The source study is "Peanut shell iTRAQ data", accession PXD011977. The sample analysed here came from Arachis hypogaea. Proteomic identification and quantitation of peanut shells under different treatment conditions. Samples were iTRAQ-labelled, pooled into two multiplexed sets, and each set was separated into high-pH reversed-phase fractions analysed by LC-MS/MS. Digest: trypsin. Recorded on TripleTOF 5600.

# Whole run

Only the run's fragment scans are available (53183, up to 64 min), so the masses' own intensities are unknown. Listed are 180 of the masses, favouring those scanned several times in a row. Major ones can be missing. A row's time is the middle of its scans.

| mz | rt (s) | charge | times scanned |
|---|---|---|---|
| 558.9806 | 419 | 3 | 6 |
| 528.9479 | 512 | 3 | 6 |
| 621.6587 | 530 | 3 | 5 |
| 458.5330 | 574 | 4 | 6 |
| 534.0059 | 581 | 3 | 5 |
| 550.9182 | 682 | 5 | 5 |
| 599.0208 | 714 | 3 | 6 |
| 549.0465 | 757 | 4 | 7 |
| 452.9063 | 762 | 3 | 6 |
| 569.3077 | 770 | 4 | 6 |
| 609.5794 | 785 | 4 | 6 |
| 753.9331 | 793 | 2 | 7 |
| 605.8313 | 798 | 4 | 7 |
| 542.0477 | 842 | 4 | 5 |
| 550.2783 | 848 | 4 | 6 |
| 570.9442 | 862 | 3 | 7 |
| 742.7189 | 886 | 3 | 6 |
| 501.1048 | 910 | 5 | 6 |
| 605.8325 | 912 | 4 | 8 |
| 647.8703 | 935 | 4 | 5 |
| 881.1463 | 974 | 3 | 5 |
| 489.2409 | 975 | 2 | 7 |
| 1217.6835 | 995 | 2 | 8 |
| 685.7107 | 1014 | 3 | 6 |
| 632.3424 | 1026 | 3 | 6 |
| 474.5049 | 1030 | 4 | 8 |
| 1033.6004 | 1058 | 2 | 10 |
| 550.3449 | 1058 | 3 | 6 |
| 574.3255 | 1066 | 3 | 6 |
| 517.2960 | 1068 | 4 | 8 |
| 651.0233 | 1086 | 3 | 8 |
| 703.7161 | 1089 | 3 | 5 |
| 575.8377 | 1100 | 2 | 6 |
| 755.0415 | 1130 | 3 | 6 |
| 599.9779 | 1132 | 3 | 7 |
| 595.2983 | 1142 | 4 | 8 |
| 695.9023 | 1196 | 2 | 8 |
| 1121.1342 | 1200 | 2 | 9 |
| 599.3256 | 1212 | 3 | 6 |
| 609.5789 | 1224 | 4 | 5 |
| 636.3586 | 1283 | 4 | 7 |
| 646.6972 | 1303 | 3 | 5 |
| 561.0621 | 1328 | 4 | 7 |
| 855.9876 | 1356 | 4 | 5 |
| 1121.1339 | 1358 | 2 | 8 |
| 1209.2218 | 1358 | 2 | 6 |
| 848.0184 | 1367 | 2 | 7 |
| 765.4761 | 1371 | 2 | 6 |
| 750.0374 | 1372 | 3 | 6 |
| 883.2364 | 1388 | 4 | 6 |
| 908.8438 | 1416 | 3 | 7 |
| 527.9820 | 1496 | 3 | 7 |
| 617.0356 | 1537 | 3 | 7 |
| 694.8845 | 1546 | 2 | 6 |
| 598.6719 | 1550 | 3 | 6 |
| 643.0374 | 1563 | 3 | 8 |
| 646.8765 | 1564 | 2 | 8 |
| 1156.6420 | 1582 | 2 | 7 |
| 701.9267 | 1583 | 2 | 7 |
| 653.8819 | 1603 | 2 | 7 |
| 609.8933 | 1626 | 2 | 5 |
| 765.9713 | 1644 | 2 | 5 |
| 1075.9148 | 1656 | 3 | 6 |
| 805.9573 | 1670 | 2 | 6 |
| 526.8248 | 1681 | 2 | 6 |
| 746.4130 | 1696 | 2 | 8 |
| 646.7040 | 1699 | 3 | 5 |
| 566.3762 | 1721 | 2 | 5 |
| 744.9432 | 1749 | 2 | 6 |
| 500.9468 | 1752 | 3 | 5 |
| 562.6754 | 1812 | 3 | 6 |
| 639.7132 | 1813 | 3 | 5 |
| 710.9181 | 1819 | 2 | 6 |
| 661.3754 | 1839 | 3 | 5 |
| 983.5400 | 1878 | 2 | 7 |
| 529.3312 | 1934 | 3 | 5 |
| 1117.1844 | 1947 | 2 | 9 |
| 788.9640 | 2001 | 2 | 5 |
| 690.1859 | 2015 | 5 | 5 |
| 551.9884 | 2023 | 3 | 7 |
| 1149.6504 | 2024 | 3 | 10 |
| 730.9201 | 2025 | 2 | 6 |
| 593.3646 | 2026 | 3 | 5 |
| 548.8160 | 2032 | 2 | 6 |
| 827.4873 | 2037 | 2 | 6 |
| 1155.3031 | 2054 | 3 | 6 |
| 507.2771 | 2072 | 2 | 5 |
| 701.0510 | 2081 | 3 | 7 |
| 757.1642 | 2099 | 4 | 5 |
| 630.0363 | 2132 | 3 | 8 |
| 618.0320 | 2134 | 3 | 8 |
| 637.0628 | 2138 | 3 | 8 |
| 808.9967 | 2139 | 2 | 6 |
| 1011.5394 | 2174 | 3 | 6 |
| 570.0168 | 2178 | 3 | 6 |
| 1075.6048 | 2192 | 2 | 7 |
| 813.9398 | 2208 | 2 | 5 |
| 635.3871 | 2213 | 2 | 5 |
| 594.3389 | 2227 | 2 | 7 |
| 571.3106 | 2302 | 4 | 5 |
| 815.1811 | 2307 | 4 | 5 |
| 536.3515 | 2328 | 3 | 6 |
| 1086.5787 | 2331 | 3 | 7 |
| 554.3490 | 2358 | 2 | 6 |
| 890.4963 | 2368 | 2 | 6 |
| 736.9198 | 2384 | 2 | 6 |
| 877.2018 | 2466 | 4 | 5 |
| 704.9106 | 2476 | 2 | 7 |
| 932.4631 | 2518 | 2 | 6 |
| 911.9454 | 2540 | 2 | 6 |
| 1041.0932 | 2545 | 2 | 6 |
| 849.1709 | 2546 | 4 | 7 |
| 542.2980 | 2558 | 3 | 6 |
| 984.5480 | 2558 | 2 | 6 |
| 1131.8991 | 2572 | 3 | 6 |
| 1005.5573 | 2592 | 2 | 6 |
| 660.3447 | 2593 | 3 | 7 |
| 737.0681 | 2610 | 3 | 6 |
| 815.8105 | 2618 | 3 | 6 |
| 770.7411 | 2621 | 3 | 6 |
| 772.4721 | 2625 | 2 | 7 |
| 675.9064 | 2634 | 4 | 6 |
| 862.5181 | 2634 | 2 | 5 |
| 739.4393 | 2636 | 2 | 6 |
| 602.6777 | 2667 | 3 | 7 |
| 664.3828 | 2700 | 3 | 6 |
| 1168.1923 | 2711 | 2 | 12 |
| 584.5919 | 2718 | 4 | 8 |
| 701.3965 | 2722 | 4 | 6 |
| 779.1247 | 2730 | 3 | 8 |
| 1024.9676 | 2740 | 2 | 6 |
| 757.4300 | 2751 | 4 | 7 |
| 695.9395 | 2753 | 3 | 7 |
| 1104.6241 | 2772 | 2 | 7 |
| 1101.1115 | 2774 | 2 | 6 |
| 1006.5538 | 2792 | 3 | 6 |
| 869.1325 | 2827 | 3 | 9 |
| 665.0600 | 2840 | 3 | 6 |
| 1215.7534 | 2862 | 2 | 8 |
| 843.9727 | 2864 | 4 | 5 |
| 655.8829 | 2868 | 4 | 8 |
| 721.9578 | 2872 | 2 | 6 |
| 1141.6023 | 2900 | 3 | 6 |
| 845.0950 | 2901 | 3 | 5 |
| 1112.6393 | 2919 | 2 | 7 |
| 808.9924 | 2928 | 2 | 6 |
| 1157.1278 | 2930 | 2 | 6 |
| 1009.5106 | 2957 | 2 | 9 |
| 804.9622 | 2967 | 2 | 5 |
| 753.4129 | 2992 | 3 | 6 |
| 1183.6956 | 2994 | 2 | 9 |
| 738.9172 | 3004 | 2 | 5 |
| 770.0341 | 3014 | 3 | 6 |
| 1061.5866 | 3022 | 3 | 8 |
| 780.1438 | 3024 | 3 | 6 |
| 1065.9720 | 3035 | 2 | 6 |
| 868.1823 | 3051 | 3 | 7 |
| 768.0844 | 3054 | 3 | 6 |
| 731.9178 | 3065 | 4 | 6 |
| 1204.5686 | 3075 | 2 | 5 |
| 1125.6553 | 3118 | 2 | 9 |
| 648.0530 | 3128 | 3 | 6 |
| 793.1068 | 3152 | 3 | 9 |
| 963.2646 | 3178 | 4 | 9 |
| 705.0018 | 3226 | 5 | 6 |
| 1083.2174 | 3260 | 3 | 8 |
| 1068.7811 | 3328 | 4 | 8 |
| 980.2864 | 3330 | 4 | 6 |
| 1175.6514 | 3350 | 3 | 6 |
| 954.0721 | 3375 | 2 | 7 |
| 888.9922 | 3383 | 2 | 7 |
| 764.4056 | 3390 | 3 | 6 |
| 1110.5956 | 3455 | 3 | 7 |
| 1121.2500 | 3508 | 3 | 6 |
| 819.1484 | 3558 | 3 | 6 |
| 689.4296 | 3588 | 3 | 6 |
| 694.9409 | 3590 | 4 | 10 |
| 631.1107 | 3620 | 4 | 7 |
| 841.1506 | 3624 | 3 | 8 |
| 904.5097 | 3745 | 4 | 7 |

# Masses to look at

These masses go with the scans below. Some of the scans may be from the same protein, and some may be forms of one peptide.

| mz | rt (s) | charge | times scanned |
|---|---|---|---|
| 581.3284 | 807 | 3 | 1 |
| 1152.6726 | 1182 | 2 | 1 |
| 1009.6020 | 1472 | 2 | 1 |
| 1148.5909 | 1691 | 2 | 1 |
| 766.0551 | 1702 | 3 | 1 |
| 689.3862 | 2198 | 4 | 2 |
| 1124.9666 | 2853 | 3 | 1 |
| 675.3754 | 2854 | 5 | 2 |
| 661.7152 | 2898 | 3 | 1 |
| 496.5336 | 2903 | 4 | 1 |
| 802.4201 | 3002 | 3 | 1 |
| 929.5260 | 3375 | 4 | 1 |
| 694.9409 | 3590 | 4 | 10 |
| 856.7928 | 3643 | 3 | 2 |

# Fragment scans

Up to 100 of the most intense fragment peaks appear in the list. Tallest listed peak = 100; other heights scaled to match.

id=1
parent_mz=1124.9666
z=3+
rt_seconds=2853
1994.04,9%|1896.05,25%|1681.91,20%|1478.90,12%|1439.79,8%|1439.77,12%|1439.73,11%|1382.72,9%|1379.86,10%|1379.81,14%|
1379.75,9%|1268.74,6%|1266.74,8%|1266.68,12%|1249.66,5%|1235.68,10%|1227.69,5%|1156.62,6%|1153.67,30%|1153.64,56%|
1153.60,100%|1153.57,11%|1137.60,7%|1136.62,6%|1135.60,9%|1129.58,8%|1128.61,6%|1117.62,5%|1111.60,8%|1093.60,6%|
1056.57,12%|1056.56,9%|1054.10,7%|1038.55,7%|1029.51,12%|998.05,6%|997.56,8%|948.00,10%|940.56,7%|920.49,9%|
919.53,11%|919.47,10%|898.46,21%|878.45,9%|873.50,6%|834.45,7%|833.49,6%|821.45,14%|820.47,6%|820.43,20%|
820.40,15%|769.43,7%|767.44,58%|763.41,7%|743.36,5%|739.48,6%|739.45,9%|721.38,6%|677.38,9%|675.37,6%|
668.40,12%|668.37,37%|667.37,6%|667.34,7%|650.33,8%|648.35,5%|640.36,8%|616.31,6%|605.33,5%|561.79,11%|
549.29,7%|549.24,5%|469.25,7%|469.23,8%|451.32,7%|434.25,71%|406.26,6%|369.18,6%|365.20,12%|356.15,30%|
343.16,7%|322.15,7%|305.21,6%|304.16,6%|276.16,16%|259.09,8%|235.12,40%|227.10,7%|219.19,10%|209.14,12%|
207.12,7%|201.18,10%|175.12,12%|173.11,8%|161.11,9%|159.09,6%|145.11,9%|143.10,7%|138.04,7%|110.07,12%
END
Ranking:
1. [+304.2054]-EPHVPEELFGLENVVLLPHVGSATVETR 99%
Marked peaks: y2 276.16, cleaved tag 305.21, a1 406.26, b1 434.25, int. PEEL 469.23, b7^2 561.79, y5 605.33, a3 640.36, b3 668.37, b4 767.44, y8 820.43, b13^2 898.46, y9 919.47, b14^2 948.00, y10-18 1038.55, y10 1056.56, y21-17^2 1117.62, y11-18 1135.60, y11 1153.60, b19^2 1227.69, y12-17 1249.66, y12 1266.68, y13 1379.75, b9 1382.72, b10 1439.73, b15 1994.04

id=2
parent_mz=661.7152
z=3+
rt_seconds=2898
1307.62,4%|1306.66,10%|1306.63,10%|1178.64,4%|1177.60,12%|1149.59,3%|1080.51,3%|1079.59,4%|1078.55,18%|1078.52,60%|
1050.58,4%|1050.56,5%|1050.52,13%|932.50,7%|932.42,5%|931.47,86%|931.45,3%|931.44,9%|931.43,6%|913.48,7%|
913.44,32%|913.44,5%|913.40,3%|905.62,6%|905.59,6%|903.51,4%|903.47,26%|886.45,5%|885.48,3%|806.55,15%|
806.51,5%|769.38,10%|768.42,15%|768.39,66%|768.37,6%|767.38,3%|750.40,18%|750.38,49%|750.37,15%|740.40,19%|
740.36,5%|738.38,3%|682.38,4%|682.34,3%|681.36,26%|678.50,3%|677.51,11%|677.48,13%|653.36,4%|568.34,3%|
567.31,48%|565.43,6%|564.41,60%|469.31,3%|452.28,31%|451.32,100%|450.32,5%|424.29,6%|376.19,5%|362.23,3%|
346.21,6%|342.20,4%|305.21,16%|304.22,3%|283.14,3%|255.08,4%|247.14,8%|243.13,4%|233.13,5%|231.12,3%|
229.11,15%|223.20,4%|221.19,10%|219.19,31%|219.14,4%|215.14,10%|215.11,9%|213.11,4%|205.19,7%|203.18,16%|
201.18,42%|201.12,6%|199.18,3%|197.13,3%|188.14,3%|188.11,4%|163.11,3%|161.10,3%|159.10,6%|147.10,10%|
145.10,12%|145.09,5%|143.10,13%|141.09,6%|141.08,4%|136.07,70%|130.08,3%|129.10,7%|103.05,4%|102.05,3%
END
Ranking:
1. [+304.2054]-FDNSYFVELLK[+304.2054] 99%
Marked peaks: cleaved tag 305.21, int. VEL 342.20, int. FVE 376.19, a1 424.29, y1 451.32, b1 452.28, y2 564.41, b2 567.31, a3 653.36, y3 677.48, b3 681.36, b4-18 750.37, b4 768.39, y4 806.51, y5 905.59, b5-18 913.44, b5 931.45, a6 1050.52, b6 1078.52, a7 1149.59, b7 1177.60, b8 1306.63

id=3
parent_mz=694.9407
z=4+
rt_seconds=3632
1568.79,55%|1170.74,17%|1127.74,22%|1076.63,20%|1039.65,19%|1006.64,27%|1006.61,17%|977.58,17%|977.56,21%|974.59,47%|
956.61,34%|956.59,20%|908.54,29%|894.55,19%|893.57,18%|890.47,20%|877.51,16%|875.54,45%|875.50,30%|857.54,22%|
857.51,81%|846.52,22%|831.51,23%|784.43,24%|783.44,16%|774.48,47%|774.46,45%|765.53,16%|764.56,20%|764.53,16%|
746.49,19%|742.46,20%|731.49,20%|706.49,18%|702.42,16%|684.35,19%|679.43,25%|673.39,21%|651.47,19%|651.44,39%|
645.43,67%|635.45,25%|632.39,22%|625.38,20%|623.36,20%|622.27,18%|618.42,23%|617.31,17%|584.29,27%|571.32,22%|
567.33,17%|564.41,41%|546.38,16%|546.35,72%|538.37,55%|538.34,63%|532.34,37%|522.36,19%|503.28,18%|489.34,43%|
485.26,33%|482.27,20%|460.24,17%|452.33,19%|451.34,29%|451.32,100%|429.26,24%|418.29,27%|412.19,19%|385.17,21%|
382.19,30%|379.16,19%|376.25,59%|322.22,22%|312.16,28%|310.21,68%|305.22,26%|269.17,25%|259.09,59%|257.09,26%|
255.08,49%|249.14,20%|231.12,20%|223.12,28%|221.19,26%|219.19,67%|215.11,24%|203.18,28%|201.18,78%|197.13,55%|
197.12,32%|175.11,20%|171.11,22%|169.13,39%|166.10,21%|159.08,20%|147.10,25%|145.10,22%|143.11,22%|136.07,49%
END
Ranking:
1. [+304.2054]-ALGVETVPVLIGPVSYLLLSK[+304.2054] 90%
Marked peaks: int. PVL 310.21, b1 376.25, y1 451.32, y2 538.34, b3 546.35, b4 645.43, y3 651.44, int. PVSYLL 673.39, y4 764.53, b5 774.46, b6-18 857.51, b6 875.50, y14-17^2 893.57, b7-18 956.59, b7 974.59

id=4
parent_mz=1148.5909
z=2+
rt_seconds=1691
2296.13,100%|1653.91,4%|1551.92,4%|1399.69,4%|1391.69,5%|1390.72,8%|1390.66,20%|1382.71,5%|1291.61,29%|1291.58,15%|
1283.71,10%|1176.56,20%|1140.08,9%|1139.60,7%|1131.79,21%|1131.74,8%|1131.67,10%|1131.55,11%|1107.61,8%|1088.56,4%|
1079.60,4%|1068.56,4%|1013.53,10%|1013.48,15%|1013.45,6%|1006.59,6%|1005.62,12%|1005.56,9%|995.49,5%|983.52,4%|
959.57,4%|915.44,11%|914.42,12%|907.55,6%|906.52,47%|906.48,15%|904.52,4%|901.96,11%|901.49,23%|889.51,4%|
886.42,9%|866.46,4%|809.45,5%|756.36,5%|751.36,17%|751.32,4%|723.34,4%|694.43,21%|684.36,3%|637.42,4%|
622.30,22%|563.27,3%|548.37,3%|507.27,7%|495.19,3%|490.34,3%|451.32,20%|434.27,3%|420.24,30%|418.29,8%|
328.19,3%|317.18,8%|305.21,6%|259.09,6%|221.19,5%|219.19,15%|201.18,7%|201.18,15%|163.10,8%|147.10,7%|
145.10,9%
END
Ranking:
1. [+304.2054]-DSDEYVYDVPDGWK[+304.2054] 99%
Marked peaks: b1 420.24, y1 451.32, b2 507.27, b3 622.30, y3 694.43, b4 751.36, y4 809.45, y12-18^2 886.42, y5 906.52, b5 914.42, y6 1005.56, b6 1013.48, p-17^2 1140.08, b7 1176.56, b8 1291.58, y9 1382.71, b9 1390.66

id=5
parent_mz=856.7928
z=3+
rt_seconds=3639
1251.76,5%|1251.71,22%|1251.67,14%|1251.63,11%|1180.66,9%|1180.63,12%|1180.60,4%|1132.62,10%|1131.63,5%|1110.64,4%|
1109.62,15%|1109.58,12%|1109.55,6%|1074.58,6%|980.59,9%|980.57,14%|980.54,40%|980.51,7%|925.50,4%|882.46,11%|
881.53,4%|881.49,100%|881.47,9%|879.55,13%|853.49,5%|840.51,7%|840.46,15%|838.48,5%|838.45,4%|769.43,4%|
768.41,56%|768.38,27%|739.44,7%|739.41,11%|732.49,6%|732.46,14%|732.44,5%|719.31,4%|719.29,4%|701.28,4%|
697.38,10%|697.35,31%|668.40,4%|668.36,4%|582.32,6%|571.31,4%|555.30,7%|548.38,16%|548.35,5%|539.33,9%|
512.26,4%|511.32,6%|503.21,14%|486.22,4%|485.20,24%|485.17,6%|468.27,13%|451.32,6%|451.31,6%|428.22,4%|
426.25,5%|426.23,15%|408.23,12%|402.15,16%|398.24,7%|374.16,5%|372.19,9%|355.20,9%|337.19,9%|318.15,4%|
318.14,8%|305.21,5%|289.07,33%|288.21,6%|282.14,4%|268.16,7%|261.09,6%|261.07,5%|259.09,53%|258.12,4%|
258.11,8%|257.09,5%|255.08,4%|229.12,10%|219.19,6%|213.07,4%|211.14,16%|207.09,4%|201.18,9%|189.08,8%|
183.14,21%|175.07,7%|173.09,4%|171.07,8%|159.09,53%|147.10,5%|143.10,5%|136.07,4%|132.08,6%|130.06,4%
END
Ranking:
1. [+304.2054]-YNDALVEAAWPLGSAIEAVSST 90%
Marked peaks: b1 468.27, b2 582.32, b3 697.35, b4 768.38, b5 881.47, b6 980.54, b7 1109.58, b8 1180.63, b9 1251.67

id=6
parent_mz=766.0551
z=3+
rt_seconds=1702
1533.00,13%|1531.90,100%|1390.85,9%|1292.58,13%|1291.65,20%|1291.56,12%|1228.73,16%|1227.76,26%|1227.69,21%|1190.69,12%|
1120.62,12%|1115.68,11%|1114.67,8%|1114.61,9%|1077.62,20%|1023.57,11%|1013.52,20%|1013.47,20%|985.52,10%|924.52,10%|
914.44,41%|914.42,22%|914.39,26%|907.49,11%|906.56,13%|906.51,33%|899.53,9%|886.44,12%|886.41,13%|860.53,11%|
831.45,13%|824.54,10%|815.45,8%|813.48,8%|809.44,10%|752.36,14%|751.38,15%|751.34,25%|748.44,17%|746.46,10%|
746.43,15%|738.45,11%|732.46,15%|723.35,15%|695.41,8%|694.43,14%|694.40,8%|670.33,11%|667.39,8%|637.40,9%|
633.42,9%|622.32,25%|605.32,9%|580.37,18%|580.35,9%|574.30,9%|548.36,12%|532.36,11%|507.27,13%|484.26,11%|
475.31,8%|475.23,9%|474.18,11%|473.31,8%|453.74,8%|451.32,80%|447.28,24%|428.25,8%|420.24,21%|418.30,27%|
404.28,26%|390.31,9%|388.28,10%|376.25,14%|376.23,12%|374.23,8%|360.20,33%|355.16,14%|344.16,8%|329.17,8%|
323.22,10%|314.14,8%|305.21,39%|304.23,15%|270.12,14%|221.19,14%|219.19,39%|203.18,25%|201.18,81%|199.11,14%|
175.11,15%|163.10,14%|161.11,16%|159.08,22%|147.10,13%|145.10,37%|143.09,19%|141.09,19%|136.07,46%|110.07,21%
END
The same neutral mass as scan 4, at another charge and at about the same time. Shared peaks include scan 4's b1, b2, b6, b8, y1, y3, y4 and y5.
Ranking:
1. [+304.2054]-DSDEYVYDVPDGWK[+304.2054] 99%
Marked peaks: cleaved tag 305.21, b1 420.24, y1 451.32, y5^2 453.74, b2 507.27, y2 637.40, y3 694.43, a4 723.35, b4 751.34, y4 809.44, a5 886.41, y12-18^2 886.44, y5 906.51, b5 914.39, b6 1013.47, b8 1291.56

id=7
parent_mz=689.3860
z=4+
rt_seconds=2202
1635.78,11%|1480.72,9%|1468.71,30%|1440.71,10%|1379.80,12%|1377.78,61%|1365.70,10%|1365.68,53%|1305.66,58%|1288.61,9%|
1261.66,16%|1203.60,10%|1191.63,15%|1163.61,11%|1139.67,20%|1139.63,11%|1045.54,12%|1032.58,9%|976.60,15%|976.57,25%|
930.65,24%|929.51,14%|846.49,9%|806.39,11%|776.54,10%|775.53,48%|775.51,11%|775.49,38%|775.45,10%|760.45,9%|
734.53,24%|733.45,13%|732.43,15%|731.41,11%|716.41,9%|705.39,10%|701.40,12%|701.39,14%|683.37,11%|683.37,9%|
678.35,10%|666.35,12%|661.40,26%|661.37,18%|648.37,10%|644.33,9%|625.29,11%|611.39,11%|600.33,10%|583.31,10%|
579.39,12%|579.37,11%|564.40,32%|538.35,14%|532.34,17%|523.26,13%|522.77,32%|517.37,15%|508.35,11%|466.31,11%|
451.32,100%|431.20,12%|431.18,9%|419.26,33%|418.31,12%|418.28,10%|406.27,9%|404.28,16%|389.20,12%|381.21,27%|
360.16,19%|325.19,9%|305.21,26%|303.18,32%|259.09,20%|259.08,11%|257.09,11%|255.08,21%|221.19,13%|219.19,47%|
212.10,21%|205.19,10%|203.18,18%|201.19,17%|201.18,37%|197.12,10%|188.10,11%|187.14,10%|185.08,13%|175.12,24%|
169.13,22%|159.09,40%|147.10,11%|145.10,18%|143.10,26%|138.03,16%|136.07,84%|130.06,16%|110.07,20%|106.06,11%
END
Ranking:
1. [+304.2054]-GTHTIDDFNYPSITLPNLK[+304.2054] 99%
Marked peaks: y1 451.32, b7^2 522.77, y2 564.40, b3 600.33, b9-18^2 644.33, b4-18 683.37, b4 701.39, y4 775.49, b6 929.51, b9-17 1288.61, b9 1305.66, a10 1440.71, b10 1468.71, b12-17 1635.78

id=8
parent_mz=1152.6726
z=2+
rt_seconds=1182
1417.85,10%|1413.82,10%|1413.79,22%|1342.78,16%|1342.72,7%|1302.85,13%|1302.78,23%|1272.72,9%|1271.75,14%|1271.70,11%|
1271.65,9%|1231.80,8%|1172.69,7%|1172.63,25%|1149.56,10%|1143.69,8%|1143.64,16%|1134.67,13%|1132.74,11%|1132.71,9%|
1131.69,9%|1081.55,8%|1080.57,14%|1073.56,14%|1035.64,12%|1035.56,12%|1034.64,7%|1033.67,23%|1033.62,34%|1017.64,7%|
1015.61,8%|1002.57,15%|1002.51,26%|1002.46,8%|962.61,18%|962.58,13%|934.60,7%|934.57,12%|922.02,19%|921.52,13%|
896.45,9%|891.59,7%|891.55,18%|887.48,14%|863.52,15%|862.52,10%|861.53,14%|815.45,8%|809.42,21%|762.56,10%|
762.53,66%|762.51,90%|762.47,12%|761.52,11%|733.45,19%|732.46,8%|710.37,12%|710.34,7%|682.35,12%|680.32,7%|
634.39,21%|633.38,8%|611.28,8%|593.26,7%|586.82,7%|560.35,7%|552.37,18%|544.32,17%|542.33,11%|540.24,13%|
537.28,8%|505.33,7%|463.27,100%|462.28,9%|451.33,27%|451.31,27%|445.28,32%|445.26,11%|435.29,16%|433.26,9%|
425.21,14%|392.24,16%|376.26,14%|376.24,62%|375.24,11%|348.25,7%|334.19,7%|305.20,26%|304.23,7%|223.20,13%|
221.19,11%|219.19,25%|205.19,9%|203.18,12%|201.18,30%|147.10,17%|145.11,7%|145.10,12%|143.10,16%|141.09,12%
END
Ranking:
1. [+304.2054]-ASPPTEDAVVAAEPLTK[+304.2054] 99%
Marked peaks: a1 348.25, b1 376.24, int. PPTE 425.21, a2 435.29, b2-18 445.28, y1 451.33, b2 463.27, b3-18 542.33, y2 552.37, y4 762.51, y13-18^2 815.45, b6 887.48, y5 891.55, y15^2 921.52, y15^2+i 922.02, y6 962.58, b7 1002.51, y7-18 1015.61, y7 1033.62, b8 1073.56, y8 1132.71, p-18^2 1143.64, b9 1172.63, b10 1271.70, y10 1302.78, b11 1342.72, b12 1413.79, y11 1417.85

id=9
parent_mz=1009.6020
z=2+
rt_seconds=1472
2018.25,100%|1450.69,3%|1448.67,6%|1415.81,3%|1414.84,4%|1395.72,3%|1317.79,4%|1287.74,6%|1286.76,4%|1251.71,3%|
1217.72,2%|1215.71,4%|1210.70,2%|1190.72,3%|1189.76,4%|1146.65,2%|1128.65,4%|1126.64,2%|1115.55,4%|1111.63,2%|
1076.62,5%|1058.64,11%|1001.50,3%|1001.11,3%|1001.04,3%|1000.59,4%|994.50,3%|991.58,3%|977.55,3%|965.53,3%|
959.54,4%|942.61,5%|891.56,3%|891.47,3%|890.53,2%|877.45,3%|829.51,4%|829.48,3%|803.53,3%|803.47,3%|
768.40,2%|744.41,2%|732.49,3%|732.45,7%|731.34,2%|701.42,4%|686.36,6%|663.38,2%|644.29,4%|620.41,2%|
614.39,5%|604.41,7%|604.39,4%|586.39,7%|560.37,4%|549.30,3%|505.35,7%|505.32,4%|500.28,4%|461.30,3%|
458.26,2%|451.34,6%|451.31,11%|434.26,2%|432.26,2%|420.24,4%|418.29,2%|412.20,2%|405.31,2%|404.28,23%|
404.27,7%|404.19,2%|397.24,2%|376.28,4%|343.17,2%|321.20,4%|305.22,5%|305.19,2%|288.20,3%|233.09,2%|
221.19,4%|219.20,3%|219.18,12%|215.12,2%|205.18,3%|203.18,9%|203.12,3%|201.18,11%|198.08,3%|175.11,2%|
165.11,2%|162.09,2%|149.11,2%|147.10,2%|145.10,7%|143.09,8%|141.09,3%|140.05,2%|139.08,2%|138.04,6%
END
Ranking:
1. [+304.2054]-VTVQASSVIQSYK[+304.2054] 99%
Marked peaks: cleaved tag 305.22, a1 376.28, b1 404.28, y1 451.31, b3-18 586.39, b3 604.39, y2 614.39, y3 701.42, b4 732.45, y4 829.48, b6 890.53, b7-18 959.54, b7 977.55, p-18^2 1000.59, b8-18 1058.64, b8 1076.62, y7-17 1111.63, y7 1128.65, y8 1215.71, b10 1317.79

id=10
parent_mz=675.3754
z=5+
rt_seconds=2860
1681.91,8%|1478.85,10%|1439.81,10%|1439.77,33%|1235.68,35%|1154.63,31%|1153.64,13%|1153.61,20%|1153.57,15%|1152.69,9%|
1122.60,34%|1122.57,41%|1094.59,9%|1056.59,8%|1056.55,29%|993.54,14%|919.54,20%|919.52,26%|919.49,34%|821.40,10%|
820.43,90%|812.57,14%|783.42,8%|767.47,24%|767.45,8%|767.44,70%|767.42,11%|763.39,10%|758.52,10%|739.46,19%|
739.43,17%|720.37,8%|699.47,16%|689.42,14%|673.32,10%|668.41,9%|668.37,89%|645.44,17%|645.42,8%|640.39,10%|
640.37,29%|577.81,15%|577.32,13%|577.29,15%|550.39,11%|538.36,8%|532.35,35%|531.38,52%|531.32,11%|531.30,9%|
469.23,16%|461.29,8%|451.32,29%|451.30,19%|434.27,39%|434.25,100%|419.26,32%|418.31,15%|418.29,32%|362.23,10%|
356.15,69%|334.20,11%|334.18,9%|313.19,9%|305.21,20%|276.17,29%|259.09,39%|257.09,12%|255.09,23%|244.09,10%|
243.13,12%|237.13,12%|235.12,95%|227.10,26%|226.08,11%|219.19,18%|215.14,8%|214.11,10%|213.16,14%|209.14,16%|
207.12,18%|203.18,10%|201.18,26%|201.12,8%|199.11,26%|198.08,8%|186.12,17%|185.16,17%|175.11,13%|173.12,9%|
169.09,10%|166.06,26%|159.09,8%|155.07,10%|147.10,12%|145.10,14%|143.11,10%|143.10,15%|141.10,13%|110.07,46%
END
Same neutral mass as scan 1, in a different charge state and at about the same time. The peaks in common include scan 1's b1, b3, b4, y2, y9, y10 and y11.
Ranking:
1. [+304.2054]-EPHVPEELFGLENVVLLPHVGSATVETR 99%
Marked peaks: y2 276.17, cleaved tag 305.21, int. NVV 313.19, int. PEE 356.15, b1 434.25, int. PEEL 469.23, b2 531.30, y11^2 577.29, a3 640.37, b3 668.37, int. PEELFG 673.32, b10^2 720.37, y7 763.39, b4 767.44, y9 919.49, b6 993.54, y10 1056.55, b7 1122.57, y11 1153.61, b8 1235.68, b10 1439.77, y14 1478.85

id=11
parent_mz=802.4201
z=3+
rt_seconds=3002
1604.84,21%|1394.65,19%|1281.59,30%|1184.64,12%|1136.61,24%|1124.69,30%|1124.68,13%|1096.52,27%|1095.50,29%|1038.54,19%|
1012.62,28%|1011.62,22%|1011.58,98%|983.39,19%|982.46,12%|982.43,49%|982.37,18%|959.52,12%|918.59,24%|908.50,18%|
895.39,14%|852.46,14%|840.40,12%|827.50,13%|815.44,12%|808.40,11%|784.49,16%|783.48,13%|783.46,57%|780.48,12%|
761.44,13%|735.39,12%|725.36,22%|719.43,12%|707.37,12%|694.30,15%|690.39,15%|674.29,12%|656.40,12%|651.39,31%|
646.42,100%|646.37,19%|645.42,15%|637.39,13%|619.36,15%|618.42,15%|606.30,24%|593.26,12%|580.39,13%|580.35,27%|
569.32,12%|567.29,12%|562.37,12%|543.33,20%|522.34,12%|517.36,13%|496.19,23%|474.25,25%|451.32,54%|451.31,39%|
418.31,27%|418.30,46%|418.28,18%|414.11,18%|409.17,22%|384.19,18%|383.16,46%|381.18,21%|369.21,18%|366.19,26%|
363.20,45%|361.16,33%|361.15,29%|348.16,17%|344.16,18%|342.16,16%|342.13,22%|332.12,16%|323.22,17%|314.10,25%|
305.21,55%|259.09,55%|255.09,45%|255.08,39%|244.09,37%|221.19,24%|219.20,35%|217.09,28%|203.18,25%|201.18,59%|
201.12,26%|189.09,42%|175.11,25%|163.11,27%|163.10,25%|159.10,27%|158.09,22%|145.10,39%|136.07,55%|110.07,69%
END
Ranking:
1. [+304.2054]-IVEHIDLWLSEC[+57.0215]QDTSR 99%
Marked peaks: cleaved tag 305.21, y3 363.20, b1 418.30, b2 517.36, a3 618.42, b3 646.42, b4 783.46, y8 982.37, b6 1011.58, b7 1124.68, y11 1394.65

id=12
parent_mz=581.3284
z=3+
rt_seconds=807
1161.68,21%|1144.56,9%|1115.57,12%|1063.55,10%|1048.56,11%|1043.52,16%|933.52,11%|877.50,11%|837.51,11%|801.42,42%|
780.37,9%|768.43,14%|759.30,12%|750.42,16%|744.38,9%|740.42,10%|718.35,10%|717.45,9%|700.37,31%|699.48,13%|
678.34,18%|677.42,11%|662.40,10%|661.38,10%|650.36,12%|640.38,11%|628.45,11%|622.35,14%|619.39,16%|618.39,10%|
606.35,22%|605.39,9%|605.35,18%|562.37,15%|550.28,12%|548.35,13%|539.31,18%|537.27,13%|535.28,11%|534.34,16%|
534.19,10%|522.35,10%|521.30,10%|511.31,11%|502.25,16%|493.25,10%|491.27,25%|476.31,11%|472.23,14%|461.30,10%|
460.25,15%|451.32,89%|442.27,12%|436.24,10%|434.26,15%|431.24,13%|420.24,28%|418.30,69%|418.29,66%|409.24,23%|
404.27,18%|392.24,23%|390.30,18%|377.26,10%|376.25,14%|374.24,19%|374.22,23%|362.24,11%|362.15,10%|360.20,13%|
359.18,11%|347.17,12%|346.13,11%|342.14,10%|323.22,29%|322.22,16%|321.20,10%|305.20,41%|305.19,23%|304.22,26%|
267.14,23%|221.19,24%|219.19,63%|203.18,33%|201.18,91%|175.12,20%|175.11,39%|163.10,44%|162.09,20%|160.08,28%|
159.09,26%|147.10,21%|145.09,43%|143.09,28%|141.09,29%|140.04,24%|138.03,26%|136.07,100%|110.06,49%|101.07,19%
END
Ranking: unknown

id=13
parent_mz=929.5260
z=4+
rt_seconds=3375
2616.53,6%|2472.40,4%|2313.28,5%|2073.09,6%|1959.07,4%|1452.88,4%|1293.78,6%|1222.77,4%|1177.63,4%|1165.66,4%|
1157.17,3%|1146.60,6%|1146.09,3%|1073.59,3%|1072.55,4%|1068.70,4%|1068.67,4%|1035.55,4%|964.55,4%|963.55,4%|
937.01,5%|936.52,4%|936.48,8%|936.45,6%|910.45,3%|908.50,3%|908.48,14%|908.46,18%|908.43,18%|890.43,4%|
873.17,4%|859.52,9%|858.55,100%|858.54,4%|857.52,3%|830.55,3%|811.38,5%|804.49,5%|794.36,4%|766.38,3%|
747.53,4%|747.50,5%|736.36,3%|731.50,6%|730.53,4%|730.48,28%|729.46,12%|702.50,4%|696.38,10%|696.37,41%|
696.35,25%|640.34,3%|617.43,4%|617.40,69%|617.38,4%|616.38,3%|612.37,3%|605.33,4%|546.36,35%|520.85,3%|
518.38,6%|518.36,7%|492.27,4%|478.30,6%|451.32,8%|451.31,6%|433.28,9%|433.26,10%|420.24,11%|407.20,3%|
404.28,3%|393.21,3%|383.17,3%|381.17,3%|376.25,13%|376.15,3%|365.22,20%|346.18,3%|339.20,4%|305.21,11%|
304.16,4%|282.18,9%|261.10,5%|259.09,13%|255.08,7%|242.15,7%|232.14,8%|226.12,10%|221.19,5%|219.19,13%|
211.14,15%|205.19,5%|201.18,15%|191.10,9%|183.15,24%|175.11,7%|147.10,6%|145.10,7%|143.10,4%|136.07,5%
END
Ranking:
1. [+304.2054]-AGLALQPIATALFANSPFTEGK[+304.2054]PN[+0.9840]GFVSMR 90%
Marked peaks: int. PIA 282.18, b1 376.25, b2 433.26, y4 492.27, a3 518.36, b3 546.36, b4 617.40, y6 696.35, b5 730.48, y7-17 794.36, y7 811.38, a6 830.55, b6 858.54, y8-18 890.43, y8 908.43, y14^2 936.48, int. PFTEGK[+304.2054] 964.55, b8 1068.67, y17^2 1072.55, y18^2 1146.09, y18^2+i 1146.60, b10-18 1222.77, b11-18 1293.78

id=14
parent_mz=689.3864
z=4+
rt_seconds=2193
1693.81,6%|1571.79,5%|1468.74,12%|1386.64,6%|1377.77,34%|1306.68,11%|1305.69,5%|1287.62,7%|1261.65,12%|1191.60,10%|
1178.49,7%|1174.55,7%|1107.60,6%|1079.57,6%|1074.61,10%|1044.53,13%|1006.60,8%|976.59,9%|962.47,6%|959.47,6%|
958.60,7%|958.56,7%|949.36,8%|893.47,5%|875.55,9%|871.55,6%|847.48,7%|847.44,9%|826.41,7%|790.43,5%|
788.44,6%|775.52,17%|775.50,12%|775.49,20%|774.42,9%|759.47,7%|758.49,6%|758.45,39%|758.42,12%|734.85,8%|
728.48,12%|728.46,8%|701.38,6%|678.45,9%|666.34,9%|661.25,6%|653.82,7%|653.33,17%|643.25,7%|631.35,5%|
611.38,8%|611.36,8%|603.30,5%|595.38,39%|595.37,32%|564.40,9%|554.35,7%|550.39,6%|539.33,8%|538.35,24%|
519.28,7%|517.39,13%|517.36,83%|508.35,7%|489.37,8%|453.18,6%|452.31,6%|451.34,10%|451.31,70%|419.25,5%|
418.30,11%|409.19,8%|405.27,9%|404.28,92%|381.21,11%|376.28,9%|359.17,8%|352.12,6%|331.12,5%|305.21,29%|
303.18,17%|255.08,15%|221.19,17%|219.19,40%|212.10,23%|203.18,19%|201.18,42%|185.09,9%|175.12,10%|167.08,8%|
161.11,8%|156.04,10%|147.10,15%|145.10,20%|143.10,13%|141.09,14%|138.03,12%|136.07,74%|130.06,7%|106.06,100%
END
The same precursor as scan 7 and at about the same time. Shared peaks include scan 7's b4, y1, y2 and y4.
Ranking:
1. [+304.2054]-GTHTIDDFNYPSITLPNLK[+304.2054] 85%
2. anything else 15%
Marked peaks: y1 451.31, y2 564.40, y8^2 595.38, b9^2 653.33, y3 678.45, b4 701.38, b10^2 734.85, y4 775.50, y12-17^2 847.48, y5-17 871.55, b7 1044.53, b8 1191.60, b9-18 1287.62

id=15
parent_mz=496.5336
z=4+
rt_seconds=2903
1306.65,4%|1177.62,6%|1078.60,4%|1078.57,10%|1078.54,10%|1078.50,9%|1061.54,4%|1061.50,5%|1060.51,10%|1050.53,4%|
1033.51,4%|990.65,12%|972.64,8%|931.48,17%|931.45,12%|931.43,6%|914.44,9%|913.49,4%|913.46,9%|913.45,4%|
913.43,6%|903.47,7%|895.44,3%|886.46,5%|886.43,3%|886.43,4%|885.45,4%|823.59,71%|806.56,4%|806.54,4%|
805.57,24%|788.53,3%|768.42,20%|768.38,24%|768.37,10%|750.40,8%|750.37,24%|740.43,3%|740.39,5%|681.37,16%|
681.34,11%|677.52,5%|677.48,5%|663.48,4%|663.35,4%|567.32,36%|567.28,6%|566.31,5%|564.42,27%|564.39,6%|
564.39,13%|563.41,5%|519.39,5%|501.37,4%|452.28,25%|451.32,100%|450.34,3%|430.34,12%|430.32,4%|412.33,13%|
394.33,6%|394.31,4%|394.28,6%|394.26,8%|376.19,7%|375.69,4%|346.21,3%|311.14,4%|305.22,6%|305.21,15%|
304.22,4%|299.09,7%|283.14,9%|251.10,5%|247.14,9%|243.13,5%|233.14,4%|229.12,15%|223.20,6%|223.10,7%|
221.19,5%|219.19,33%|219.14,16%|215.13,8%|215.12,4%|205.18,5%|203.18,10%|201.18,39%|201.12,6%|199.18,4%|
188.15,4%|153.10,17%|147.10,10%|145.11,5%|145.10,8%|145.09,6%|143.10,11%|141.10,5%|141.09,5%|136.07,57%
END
Same neutral mass as scan 2, in a different charge state and at about the same time. Recurring here: that scan's b3, b4, b5, b6, b8, y1, y2 and y3.
Ranking:
1. [+304.2054]-FDNSYFVELLK[+304.2054] 99%
Marked peaks: y1 451.32, b1 452.28, y2 564.39, b2 567.32, b3-18 663.35, y3 677.48, b3 681.34, a4 740.39, b4-18 750.37, b4 768.38, y4-18 788.53, y4 806.54, b5-18 913.43, b5 931.45, b6-18 1060.51, b6-17 1061.50, b6 1078.50, b8 1306.65

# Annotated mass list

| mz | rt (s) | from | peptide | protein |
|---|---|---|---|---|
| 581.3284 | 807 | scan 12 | unlabelled | - |
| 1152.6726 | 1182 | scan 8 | [+304.2054]-ASPPTEDAVVAAEPLTK[+304.2054] | Glutamate--cysteine ligase, chloroplastic (A0A445DTW0) |
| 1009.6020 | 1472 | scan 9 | [+304.2054]-VTVQASSVIQSYK[+304.2054] | Subtilisin-like protease (A0A445DC98) |
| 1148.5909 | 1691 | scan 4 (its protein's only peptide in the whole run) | [+304.2054]-DSDEYVYDVPDGWK[+304.2054] | PsbP C-terminal domain-containing protein (A0A445BYX6) (rests on one peptide) |
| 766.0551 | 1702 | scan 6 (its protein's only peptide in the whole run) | [+304.2054]-DSDEYVYDVPDGWK[+304.2054] | PsbP C-terminal domain-containing protein (A0A445BYX6) (rests on one peptide) |
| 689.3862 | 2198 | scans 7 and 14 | [+304.2054]-GTHTIDDFNYPSITLPNLK[+304.2054] | a variant or close relative of Subtilisin-like protease (A0A445DC98) |
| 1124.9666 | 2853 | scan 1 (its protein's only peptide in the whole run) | [+304.2054]-EPHVPEELFGLENVVLLPHVGSATVETR | glyoxylate reductase (NADP(+)) (A0A444XCB6) (rests on one peptide) |
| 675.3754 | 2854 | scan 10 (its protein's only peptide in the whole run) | [+304.2054]-EPHVPEELFGLENVVLLPHVGSATVETR | glyoxylate reductase (NADP(+)) (A0A444XCB6) (rests on one peptide) |
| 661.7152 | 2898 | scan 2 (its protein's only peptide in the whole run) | [+304.2054]-FDNSYFVELLK[+304.2054] | L-ascorbate peroxidase (A0A445A8F3) (rests on one peptide) |
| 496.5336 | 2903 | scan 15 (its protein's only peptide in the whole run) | [+304.2054]-FDNSYFVELLK[+304.2054] | L-ascorbate peroxidase (A0A445A8F3) (rests on one peptide) |
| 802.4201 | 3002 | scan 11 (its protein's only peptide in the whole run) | [+304.2054]-IVEHIDLWLSEC[+57.0215]QDTSR | Serine protease (A0A444Z9A2) (rests on one peptide) |
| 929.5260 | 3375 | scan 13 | [+304.2054]-AGLALQPIATALFANSPFTEGK[+304.2054]PN[+0.9840]GFVSMR | Glutamate--cysteine ligase, chloroplastic (A0A445DTW0) |
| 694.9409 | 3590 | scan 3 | [+304.2054]-ALGVETVPVLIGPVSYLLLSK[+304.2054] | 5-methyltetrahydropteroyltriglutamate--homocysteine S-methyltransferase (A0A444YR86) |
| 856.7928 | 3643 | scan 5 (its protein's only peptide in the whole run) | [+304.2054]-YNDALVEAAWPLGSAIEAVSST | Apyrase (A0A445CT59) (rests on one peptide) |

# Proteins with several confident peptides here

- Scans 7, 9 and 14: 2 peptides of Subtilisin-like protease (Ahy_A04g017838, A0A445DC98) or of its close relatives.
- Scans 8 and 13: 2 peptides of Glutamate--cysteine ligase, chloroplastic (Ahy_A03g012574, A0A445DTW0). These scans cover residues 58-74 and 254-283 of its 536 residues.